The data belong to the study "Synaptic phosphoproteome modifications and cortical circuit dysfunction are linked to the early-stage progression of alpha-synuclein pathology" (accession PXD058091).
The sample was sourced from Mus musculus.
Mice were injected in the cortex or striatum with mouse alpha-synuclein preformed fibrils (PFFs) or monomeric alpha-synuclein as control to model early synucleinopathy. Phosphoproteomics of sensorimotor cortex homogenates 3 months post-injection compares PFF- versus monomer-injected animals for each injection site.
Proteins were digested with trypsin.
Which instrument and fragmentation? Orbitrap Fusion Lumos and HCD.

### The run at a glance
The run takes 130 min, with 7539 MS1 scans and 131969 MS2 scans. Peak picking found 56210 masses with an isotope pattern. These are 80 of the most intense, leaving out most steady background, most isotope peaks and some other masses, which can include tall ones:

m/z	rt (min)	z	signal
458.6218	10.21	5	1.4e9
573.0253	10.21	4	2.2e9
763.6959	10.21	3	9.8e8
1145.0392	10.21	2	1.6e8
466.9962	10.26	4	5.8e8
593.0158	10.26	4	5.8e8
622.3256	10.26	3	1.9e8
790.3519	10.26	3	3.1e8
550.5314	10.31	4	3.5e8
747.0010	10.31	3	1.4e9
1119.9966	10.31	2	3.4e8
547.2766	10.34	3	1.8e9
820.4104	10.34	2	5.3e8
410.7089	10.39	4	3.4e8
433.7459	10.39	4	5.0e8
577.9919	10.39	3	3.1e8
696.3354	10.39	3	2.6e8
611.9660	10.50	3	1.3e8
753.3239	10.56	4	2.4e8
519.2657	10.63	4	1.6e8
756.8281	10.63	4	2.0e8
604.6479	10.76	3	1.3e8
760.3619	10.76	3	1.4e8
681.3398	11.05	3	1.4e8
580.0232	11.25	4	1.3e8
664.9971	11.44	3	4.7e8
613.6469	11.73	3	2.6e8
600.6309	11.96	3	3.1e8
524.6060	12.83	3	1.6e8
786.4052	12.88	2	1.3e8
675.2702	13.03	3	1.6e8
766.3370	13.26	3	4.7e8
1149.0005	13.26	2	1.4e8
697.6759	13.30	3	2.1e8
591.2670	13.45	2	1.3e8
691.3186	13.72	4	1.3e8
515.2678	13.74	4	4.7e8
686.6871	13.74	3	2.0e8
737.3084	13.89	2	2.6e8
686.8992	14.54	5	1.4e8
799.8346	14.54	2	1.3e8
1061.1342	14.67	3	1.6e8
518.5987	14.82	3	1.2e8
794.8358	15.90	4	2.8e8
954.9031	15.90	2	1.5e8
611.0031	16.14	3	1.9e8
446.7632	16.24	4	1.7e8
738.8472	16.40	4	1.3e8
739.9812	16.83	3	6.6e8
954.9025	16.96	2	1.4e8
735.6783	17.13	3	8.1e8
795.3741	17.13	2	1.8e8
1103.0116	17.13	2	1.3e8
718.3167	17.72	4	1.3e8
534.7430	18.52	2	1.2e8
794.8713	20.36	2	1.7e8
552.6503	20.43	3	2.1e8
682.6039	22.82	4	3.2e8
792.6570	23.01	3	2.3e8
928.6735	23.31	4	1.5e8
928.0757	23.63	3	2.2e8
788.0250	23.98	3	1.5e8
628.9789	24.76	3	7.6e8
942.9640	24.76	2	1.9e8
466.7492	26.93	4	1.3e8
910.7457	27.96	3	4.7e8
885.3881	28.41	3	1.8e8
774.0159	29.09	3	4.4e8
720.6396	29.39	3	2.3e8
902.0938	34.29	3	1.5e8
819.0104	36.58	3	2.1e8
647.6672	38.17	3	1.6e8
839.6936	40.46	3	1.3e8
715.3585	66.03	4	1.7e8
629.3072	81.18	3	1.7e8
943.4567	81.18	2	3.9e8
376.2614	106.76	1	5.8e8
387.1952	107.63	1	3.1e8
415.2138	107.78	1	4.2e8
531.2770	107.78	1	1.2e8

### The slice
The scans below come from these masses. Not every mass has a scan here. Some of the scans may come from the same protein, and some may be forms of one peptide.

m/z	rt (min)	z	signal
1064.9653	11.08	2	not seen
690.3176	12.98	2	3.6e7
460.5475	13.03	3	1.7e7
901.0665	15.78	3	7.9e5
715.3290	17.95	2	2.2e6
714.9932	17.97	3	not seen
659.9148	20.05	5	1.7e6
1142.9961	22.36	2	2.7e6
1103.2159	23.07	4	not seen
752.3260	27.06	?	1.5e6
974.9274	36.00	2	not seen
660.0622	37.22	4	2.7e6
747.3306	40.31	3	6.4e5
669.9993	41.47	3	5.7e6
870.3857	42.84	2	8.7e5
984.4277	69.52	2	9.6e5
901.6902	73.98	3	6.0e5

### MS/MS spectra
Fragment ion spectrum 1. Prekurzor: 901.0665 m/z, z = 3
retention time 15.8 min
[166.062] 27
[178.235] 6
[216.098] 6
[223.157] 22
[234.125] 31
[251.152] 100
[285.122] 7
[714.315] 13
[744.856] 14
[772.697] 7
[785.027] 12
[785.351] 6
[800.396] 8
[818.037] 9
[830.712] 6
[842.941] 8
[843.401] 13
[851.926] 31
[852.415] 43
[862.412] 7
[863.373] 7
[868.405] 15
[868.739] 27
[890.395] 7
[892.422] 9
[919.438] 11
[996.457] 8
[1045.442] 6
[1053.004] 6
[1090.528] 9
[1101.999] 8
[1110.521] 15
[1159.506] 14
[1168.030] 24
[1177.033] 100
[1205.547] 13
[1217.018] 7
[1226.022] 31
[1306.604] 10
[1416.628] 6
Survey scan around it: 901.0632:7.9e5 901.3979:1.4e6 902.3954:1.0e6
Fragment assignments:
216.098	internal SGA
223.157	a2
251.152	b2
714.315	y7
868.405	prec-H3PO4^3
868.739	prec-H3PO4^3 iso1
1177.033	y22-H3PO4^2
1217.018	y22-H2O^2
1226.022	y22^2
1416.628	y14-H3PO4
Best hit: LHPESKDDKHGS[+79.9663]YENAVHSGALDD
Confidence: less likely, 35%
Other candidates: LHPES[+79.9663]KDDKHGSYENAVHSGALDD, less likely, 15%; LHPESKDDKHGSYENAVHS[+79.9663]GALDD, less likely, 5%
Source protein: T-complex protein 1 subunit alpha (Tcp1, P11983), if the peptide is right

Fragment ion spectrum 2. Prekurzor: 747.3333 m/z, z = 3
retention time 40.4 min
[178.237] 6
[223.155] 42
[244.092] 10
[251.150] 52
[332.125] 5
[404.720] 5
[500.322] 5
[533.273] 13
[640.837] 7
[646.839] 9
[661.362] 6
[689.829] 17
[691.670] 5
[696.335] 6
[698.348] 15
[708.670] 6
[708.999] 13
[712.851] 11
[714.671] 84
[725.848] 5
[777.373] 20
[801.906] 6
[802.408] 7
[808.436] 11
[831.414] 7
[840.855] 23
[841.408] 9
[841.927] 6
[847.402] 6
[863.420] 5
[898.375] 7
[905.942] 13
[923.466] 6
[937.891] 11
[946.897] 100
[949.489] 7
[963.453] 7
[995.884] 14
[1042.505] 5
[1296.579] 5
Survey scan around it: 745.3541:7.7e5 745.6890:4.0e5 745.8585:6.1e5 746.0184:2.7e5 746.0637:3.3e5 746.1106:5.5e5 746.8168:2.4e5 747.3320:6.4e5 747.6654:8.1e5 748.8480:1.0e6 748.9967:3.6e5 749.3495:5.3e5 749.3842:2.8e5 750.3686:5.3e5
Fragment assignments:
332.125	b3-H3PO4
712.851	y12^2
714.671	prec-H3PO4^3
777.373	y13^2
905.942	y15^2
963.453	y16^2
Best hit: S[+79.9663]FDEKEFASGQTFEERPR
Confidence: highly likely, 90%
Source protein: Leucine zipper putative tumor suppressor 1 (Lzts1, P60853)

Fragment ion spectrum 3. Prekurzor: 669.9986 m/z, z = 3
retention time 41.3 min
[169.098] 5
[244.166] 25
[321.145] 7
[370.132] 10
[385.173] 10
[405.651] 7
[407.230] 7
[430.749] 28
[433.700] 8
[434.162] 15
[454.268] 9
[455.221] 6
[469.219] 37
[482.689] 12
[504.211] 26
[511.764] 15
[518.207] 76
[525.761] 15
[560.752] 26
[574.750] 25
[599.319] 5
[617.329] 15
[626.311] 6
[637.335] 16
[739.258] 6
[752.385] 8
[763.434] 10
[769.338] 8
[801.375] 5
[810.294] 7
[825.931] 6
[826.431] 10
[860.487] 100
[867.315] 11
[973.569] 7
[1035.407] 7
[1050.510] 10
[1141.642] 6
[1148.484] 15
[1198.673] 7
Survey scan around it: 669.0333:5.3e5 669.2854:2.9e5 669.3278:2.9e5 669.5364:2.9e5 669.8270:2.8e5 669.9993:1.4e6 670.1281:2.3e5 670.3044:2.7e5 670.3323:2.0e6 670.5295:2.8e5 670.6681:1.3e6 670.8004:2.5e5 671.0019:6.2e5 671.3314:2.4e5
Fragment assignments:
169.098	internal PA
244.166	y2
321.145	b5-H3PO4^2
370.132	b5^2
385.173	b7-H3PO4^2
405.651	b6^2
407.230	y3
430.749	y8^2
433.700	b8-H3PO4^2
434.162	b7^2
454.268	internal PSVVA
469.219	b9-H3PO4^2
482.689	b8^2
518.207	b9^2
525.761	b10-H3PO4^2
574.750	b10^2
617.329	internal PSVVAY
637.335	prec-H3PO4^3
739.258	b5
752.385	b15-H3PO4^2
763.434	y7
769.338	b7-H3PO4
801.375	b15^2
810.294	b6
860.487	y8
867.315	b7
973.569	y9
1035.407	b9
1050.510	b10-H3PO4
1148.484	b10
Best hit: RYS[+79.9663]DHAGPAIPSVVAYPK
Confidence: almost certain, 99%
Source protein: MAP/microtubule affinity-regulating kinase 3 (Mark3, Q03141)

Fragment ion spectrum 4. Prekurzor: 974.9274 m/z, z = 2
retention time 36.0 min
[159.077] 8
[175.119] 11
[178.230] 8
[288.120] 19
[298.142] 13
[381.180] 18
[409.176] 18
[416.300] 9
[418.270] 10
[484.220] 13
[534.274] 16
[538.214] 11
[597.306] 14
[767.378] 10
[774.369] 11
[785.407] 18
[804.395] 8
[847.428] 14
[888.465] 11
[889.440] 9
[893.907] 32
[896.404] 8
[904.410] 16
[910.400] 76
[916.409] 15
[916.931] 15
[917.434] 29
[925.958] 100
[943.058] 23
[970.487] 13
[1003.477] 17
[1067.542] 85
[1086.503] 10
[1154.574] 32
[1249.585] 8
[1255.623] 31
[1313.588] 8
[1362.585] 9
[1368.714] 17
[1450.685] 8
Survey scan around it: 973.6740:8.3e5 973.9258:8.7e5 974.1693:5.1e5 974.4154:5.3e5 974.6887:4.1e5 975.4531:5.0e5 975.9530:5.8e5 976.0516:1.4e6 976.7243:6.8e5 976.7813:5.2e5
Fragment assignments:
159.077	b2
288.120	b3
418.270	y4
888.465	y9-H3PO4
1362.585	y13
1450.685	y15-H3PO4
Best hit: SAELDASDSSSSS[+79.9663]NLSLAK
Confidence: less likely, 20%
Other candidates: SAELDASDSSSS[+79.9663]SNLSLAK, less likely, 20%; SAELDASDSSS[+79.9663]SSNLSLAK, less likely, 20%; SAELDASDS[+79.9663]SSSSNLSLAK, less likely, 5%
Source protein: MAP/microtubule affinity-regulating kinase 3 (Mark3, Q03141), if the peptide is right

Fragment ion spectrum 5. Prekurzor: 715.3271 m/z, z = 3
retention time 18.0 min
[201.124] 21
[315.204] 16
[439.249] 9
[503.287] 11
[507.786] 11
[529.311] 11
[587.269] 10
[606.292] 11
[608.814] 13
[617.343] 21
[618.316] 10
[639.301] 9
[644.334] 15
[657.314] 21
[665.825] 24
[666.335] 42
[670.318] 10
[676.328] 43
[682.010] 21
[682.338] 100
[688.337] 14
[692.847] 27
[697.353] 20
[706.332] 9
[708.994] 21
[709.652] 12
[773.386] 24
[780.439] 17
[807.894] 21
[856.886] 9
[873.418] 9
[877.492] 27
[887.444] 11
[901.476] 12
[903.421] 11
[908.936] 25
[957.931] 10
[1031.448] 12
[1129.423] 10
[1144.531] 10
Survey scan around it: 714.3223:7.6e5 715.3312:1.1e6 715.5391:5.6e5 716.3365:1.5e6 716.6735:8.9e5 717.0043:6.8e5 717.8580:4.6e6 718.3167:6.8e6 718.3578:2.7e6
Fragment assignments:
507.786	y9^2
529.311	y5
608.814	y11^2
644.334	y6
657.314	y12-H2O^2
666.335	y12^2
682.338	prec-H3PO4^3
692.847	y13-H2O^2
708.994	prec-H2O^3
773.386	y7
901.476	y8
1031.448	b10-H3PO4
1129.423	b10
1144.531	b11-H3PO4
Best hit: RSQTS[+79.9663]TADSDLKEDGIPSR picked at isotope +1
Confidence: less likely, 30%
Other candidates: RS[+79.9663]QTSTADSDLKEDGIPSR picked at isotope +1, less likely, 30%; RSQT[+79.9663]STADSDLKEDGIPSR picked at isotope +1, less likely, 15%; RSQTST[+79.9663]ADSDLKEDGIPSR picked at isotope +1, less likely, 10%
Source protein: MAP/microtubule affinity-regulating kinase 3 (Mark3, Q03141)

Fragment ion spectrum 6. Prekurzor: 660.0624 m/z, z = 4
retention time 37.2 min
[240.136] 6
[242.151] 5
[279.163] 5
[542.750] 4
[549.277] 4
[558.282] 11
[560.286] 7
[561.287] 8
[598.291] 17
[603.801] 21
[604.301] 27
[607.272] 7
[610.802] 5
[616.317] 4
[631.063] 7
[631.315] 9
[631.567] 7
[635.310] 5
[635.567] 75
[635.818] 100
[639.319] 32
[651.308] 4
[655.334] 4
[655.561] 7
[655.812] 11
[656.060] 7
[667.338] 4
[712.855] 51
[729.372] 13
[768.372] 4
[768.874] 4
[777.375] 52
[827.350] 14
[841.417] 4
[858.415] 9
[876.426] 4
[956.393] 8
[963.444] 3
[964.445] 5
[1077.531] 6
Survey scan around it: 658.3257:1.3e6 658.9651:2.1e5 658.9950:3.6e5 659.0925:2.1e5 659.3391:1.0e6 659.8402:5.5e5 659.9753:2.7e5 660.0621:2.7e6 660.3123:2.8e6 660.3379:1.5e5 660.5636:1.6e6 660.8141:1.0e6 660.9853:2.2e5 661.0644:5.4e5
Fragment assignments:
242.151	b2
279.163	y4^2
542.750	b8^2
558.282	b9-H3PO4^2
560.286	y9^2
561.287	y14^3
603.801	y10^2
604.301	y15^3
607.272	b9^2
635.567	prec-H3PO4^4
635.818	prec-H3PO4^4 iso1
639.319	y11^2
655.561	prec-H2O^4
655.812	prec-NH3^4
656.060	prec-NH3^4 iso1
667.338	b11-H3PO4^2
712.855	y12^2
729.372	b6-H3PO4
768.372	y13-H2O^2
768.874	y13-H2O^2 iso1
777.375	y13^2
827.350	b6
841.417	y14^2
858.415	b7-H3PO4
956.393	b7
Best hit: LQRS[+79.9663]FDEKEFASGQTFEERPR
Confidence: almost certain, 99%
Source protein: Leucine zipper putative tumor suppressor 1 (Lzts1, P60853)

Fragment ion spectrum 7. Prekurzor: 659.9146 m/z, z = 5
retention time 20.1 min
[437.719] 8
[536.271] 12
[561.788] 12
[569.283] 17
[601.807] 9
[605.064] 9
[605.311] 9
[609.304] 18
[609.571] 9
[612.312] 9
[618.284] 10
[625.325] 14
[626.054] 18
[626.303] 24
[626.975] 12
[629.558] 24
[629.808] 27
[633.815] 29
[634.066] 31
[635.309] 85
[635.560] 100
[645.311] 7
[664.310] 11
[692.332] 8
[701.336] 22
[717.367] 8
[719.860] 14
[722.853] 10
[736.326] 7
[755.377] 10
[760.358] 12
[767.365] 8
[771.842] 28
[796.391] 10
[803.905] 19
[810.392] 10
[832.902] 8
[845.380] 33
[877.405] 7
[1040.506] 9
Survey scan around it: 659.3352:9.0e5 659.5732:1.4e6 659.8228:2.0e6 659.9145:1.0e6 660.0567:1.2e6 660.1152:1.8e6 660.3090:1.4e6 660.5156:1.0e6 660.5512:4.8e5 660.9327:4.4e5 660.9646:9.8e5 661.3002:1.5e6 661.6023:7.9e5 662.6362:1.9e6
Fragment assignments:
536.271	y16^3
561.788	y11^2
612.312	y12^2
719.860	y14^2
722.853	b15-H3PO4^2
736.326	b14^2
755.377	y15^2
771.842	b15^2
796.391	b16-H3PO4^2
803.905	y16^2
810.392	y8
845.380	b16^2
Best hit: RSLEPS[+79.9663]ENVHGAGGAFPASQTPSKPASADGHR
Confidence: about even, 50%
Other candidates: RS[+79.9663]LEPSENVHGAGGAFPASQTPSKPASADGHR, less likely, 35%
Source protein: Proto-oncogene tyrosine-protein kinase Src (Src, P05480)

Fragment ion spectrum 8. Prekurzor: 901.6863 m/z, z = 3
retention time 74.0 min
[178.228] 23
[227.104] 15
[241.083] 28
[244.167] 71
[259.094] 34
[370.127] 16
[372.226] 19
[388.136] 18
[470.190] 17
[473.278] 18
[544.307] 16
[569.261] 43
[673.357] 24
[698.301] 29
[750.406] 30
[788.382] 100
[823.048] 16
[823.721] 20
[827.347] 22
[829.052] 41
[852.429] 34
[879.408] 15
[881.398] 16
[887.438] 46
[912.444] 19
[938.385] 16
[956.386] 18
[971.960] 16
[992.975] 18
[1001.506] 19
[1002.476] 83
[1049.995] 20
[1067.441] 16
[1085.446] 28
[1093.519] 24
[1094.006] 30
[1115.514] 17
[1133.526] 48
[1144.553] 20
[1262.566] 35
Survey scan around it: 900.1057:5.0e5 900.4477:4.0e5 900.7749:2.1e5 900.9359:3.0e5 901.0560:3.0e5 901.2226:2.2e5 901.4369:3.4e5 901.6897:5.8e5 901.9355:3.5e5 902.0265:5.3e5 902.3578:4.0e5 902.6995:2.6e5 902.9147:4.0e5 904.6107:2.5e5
Fragment assignments:
241.083	internal EE-H2O
244.167	y2
259.094	internal EE
370.127	internal EEE-H2O
372.226	y4
388.136	internal EEE
470.190	b5-H3PO4
473.278	y5
544.307	y6
569.261	b6-H3PO4
673.357	y7
698.301	b7-H3PO4
788.382	y8
827.347	b8-H3PO4
887.438	y9
956.386	b9-H3PO4
1002.476	y10
1085.446	b10-H3PO4
1115.514	y11-H2O
1133.526	y11
1262.566	y12
Best hit: GDLS[+79.9663]DVEEEEEEEMDVDEATGAPK
Confidence: almost certain, 99%
Source protein: Paired amphipathic helix protein Sin3a (Sin3a, Q60520)

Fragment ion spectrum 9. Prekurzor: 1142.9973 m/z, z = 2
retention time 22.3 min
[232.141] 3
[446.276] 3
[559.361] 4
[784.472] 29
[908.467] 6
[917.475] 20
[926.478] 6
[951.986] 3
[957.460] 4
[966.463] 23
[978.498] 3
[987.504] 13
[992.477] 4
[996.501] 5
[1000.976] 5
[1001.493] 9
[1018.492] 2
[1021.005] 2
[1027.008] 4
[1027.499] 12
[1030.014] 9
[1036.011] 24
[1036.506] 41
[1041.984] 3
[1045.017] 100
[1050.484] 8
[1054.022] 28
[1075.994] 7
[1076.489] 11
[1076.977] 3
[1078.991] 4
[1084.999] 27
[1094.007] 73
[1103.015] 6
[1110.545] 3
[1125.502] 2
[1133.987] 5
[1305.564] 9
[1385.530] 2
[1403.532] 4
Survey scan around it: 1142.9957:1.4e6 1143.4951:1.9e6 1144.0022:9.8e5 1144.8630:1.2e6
Fragment assignments:
232.141	y2
446.276	y4
559.361	y5
784.472	y8
917.475	y19-H3PO4^2
957.460	y19-H2O^2
966.463	y19^2
1000.976	y20-H3PO4^2
1036.506	y21-H3PO4^2
1076.489	y21-H2O^2
1076.977	y21-NH3^2
1094.007	prec-H3PO4^2
1133.987	prec-H2O^2
1403.532	b14-H3PO4
Best hit: DAS[+79.9663]PGRGSHSQSSS[+79.9663]PGALTLGR
Confidence: about even, 60%
Other candidates: DAS[+79.9663]PGRGSHSQS[+79.9663]SSPGALTLGR, less likely, 10%; DAS[+79.9663]PGRGSHSQSS[+79.9663]SPGALTLGR, less likely, 10%; DAS[+79.9663]PGRGSHS[+79.9663]QSSSPGALTLGR, less likely, 5%
Source protein: Synapsin-1 (Syn1, O88935)

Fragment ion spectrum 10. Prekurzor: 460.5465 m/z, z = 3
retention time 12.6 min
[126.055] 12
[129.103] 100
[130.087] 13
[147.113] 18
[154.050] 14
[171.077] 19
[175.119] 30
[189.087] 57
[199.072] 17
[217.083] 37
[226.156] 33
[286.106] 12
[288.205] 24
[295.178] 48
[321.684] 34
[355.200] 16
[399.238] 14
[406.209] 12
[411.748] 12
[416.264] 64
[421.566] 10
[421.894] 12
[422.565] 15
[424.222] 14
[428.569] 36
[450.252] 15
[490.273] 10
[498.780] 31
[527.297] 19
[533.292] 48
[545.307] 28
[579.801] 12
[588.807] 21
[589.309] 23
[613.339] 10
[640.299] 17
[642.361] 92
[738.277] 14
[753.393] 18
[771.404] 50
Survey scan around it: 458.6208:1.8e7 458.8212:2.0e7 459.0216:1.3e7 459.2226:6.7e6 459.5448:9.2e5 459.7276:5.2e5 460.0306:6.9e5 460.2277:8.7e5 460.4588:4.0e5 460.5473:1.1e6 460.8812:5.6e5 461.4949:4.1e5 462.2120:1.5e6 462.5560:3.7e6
Fragment assignments:
175.119	y1
189.087	a2
199.072	b2-H2O
217.083	b2
226.156	internal PK
286.106	b3-H3PO4
288.205	y2
321.684	y5^2
355.200	internal PKE
399.238	y3-NH3
416.264	y3
450.252	y7^2
498.780	y8^2
527.297	y4-H2O
533.292	y9-H3PO4^2
545.307	y4
640.299	b6-H3PO4
642.361	y5
738.277	b6
753.393	y6-H2O
771.404	y6
Best hit: SES[+79.9663]PKEPEQLR
Confidence: almost certain, 98%
Source protein: Heterogeneous nuclear ribonucleoprotein A1 (Hnrnpa1, P49312)

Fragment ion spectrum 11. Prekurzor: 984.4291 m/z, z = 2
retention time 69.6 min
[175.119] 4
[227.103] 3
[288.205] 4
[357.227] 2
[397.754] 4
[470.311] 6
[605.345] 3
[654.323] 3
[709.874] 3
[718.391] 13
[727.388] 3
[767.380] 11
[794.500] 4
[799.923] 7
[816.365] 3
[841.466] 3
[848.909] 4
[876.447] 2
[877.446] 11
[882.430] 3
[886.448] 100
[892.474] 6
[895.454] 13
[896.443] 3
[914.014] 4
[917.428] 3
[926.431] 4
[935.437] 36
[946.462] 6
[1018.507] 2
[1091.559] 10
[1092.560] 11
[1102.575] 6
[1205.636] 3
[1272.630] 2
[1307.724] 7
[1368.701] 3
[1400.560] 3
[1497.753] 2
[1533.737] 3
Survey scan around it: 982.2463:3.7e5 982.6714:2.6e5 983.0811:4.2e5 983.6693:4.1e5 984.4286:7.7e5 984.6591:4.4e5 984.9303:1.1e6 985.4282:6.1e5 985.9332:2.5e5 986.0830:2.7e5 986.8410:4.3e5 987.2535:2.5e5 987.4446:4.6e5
Fragment assignments:
175.119	y1
288.205	y2
357.227	y3-H3PO4
470.311	y4-H3PO4
654.323	y12-H3PO4^2
767.380	y14-H3PO4^2
794.500	y7-H3PO4
816.365	y14^2
848.909	y15-H3PO4^2
892.474	y7
935.437	prec-H3PO4^2
1400.560	b12
1533.737	y14-H3PO4
Best hit: [+42.0106]-MYPESTTGS[+79.9663]PARLS[+79.9663]LR
Confidence: highly likely, 85%
Other candidates: [+42.0106]-MYPES[+79.9663]TTGSPARLS[+79.9663]LR, less likely, 5%
Source protein: Voltage-gated potassium channel subunit beta-2 (Kcnab2, P62482)

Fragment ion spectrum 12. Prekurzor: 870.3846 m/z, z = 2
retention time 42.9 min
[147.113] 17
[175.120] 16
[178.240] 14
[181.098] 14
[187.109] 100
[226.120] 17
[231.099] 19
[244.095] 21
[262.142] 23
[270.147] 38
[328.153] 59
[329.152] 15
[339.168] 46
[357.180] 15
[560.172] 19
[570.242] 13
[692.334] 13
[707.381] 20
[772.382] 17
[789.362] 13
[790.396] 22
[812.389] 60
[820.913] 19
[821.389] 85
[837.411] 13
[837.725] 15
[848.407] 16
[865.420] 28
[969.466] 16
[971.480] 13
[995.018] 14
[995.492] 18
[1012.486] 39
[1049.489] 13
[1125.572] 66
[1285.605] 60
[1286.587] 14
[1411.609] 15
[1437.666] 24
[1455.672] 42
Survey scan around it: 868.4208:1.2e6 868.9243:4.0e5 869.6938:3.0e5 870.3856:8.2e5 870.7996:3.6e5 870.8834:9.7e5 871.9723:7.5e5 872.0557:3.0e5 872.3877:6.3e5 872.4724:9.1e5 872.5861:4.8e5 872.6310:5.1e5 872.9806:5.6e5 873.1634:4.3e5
Fragment assignments:
187.109	y2
270.147	y3-H3PO4
357.180	y4-H3PO4
821.389	prec-H3PO4^2
865.420	b8
1012.486	b9
1125.572	b10
1285.605	b11
1455.672	b13-H3PO4
Best hit: ATLQEGHQFLC[+57.0215]ST[+79.9663]PA
Confidence: highly likely, 85%
Source protein: Bis(5'-nucleosyl)-tetraphosphatase [asymmetrical] (Nudt2, P56380)

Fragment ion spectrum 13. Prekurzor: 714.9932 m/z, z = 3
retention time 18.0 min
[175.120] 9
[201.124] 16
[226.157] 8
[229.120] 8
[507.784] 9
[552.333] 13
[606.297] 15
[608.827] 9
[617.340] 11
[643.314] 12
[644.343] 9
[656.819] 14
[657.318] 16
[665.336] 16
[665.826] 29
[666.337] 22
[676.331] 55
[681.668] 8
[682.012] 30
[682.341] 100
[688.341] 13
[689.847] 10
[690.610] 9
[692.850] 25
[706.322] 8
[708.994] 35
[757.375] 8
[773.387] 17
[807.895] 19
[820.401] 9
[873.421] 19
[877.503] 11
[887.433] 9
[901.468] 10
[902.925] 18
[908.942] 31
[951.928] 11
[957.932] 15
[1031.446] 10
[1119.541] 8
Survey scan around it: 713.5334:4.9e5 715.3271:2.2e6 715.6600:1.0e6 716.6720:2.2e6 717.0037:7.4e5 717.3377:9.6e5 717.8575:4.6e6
Fragment assignments:
175.120	y1
507.784	y9^2
608.827	y11^2
643.314	b6-H3PO4
644.343	y6
657.318	y12-H2O^2
666.337	y12^2
682.341	prec-H3PO4^3
692.850	y13-H2O^2
708.994	prec-H2O^3
773.387	y7
901.468	y8
1031.446	b10-H3PO4
Best hit: RS[+79.9663]QTSTADSDLKEDGIPSR
Confidence: less likely, 25%
Other candidates: RSQTS[+79.9663]TADSDLKEDGIPSR, less likely, 25%; RSQTSTADS[+79.9663]DLKEDGIPSR, less likely, 15%; RSQT[+79.9663]STADSDLKEDGIPSR, less likely, 10%
Source protein: MAP/microtubule affinity-regulating kinase 3 (Mark3, Q03141), if the peptide is right

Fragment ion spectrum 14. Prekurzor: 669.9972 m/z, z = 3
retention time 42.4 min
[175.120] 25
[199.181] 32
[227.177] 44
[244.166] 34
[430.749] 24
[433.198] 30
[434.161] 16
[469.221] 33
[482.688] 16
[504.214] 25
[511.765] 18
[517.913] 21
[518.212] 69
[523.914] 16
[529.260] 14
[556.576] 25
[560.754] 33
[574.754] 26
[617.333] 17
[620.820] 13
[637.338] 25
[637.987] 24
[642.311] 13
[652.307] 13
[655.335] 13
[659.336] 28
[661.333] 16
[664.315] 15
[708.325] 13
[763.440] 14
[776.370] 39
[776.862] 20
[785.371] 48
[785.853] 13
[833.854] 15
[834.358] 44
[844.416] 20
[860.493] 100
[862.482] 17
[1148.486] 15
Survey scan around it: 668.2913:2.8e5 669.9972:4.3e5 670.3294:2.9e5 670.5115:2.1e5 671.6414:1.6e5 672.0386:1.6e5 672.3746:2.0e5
Same precursor as scan 3. Shared peaks include scan 3's b8^2, b9^2, b10, b10^2, y2, y7, y8 and y8^2.
Fragment assignments:
244.166	y2
430.749	y8^2
434.161	b7^2
469.221	b9-H3PO4^2
482.688	b8^2
504.214	b4-H3PO4
518.212	b9^2
574.754	b10^2
617.333	internal PSVVAY
637.338	prec-H3PO4^3
664.315	prec-NH3^3
763.440	y7
860.493	y8
1148.486	b10
Best hit: RYS[+79.9663]DHAGPAIPSVVAYPK
Confidence: more likely than not, 65%
Other candidates: RY[+79.9663]SDHAGPAIPSVVAYPK, less likely, 25%
Source protein: MAP/microtubule affinity-regulating kinase 3 (Mark3, Q03141)

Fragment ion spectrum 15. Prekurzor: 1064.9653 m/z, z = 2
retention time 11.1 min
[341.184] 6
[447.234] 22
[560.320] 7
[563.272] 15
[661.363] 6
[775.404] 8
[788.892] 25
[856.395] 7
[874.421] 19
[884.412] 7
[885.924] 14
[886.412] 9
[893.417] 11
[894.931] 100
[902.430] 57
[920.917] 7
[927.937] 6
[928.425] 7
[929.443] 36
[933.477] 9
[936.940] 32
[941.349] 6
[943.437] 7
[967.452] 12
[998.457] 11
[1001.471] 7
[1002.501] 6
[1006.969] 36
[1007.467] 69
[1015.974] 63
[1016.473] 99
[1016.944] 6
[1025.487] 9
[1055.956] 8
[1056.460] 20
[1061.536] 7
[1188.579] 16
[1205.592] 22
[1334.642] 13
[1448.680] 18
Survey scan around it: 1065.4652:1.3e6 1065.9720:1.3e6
Fragment assignments:
563.272	y5
874.421	y8
893.417	y17-H2O^2
902.430	y17^2
936.940	y18-H3PO4^2
941.349	b9
1015.974	prec-H3PO4^2
1016.473	prec-H3PO4^2 iso1
1055.956	prec-H2O^2
1056.460	prec-NH3^2
1188.579	y11
Best hit: ASS[+79.9663]PSGKMDGEKPVDASEEK
Confidence: highly likely, 85%
Source protein: Threonine--tRNA ligase 1, cytoplasmic (Tars1, Q9D0R2)

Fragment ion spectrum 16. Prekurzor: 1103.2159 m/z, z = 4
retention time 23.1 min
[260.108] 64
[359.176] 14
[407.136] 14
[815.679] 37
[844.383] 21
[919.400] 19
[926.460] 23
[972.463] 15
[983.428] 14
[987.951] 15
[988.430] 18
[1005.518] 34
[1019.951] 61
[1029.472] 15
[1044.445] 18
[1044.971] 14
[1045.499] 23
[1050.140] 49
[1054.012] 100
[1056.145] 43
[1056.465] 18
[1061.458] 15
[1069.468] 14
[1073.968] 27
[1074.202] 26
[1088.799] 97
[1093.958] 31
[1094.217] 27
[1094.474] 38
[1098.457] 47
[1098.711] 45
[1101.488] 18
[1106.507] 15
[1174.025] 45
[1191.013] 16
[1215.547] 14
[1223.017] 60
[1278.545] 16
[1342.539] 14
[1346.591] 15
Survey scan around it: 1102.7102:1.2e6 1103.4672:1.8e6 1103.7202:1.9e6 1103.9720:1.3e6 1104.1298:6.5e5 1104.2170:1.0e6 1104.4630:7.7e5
Fragment assignments:
260.108	b2
359.176	b3
407.136	internal PQT[+79.9663]
815.679	y22^3
919.400	b15^2
983.428	b16^2
987.951	y19-CH4SO^2
1019.951	y19^2
1061.458	y20-H3PO4^2
1094.474	b9
1098.711	prec-H2O^4
1174.025	y22-H3PO4^2
1191.013	y22-CH4SO^2
1223.017	y22^2
1278.545	y23-NH3^2
Best hit: MQVDQEEPHTEEQQQQPQT[+79.9663]PAENKAESEEM[+15.9949]ETSQAGSK
Confidence: about even, 45%
Other candidates: MQVDQEEPHTEEQQQQPQTPAENKAESEEM[+15.9949]ETSQAGS[+79.9663]K, less likely, 5%
Source protein: Heat shock 70 kDa protein 4 (Hspa4, Q61316), if the peptide is right

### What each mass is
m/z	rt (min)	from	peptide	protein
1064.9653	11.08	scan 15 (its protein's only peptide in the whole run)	ASS[+79.9663]PSGKMDGEKPVDASEEK	Tars1 (rests on one peptide)
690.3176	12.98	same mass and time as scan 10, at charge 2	SES[+79.9663]PKEPEQLR	Hnrnpa1
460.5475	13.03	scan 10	SES[+79.9663]PKEPEQLR	Hnrnpa1
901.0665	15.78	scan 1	LHPESKDDKHGS[+79.9663]YENAVHSGALDD (only a guess)	Tcp1, if the peptide is right
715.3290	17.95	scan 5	RSQTS[+79.9663]TADSDLKEDGIPSR picked at isotope +1 (site uncertain)	Mark3
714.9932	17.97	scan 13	RS[+79.9663]QTSTADSDLKEDGIPSR (only a guess)	Mark3, if the peptide is right
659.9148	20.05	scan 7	RSLEPS[+79.9663]ENVHGAGGAFPASQTPSKPASADGHR (site uncertain)	Src
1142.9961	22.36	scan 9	DAS[+79.9663]PGRGSHSQSSS[+79.9663]PGALTLGR (site uncertain)	Syn1
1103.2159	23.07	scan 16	MQVDQEEPHTEEQQQQPQT[+79.9663]PAENKAESEEM[+15.9949]ETSQAGSK (only a guess)	Hspa4, if the peptide is right
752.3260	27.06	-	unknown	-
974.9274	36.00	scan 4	SAELDASDSSSSS[+79.9663]NLSLAK (only a guess)	Mark3, if the peptide is right
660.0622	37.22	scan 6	LQRS[+79.9663]FDEKEFASGQTFEERPR	Lzts1
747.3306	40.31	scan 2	S[+79.9663]FDEKEFASGQTFEERPR	Lzts1
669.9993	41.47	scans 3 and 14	RYS[+79.9663]DHAGPAIPSVVAYPK	Mark3
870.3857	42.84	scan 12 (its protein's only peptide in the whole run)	ATLQEGHQFLC[+57.0215]ST[+79.9663]PA	Nudt2 (rests on one peptide)
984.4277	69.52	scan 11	[+42.0106]-MYPESTTGS[+79.9663]PARLS[+79.9663]LR (site uncertain)	Kcnab2
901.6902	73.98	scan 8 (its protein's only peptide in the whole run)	GDLS[+79.9663]DVEEEEEEEMDVDEATGAPK	Sin3a (rests on one peptide)

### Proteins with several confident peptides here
- Scans 2 and 6: 2 peptides of Leucine zipper putative tumor suppressor 1 (Lzts1, P60853). These scans cover residues 280-300 of its 599 residues.
- Scans 3, 5 and 14: 2 peptides of MAP/microtubule affinity-regulating kinase 3 (Mark3, Q03141). These scans cover residues 417-453 of its 753 residues. Scans 4 and 13 may belong here too.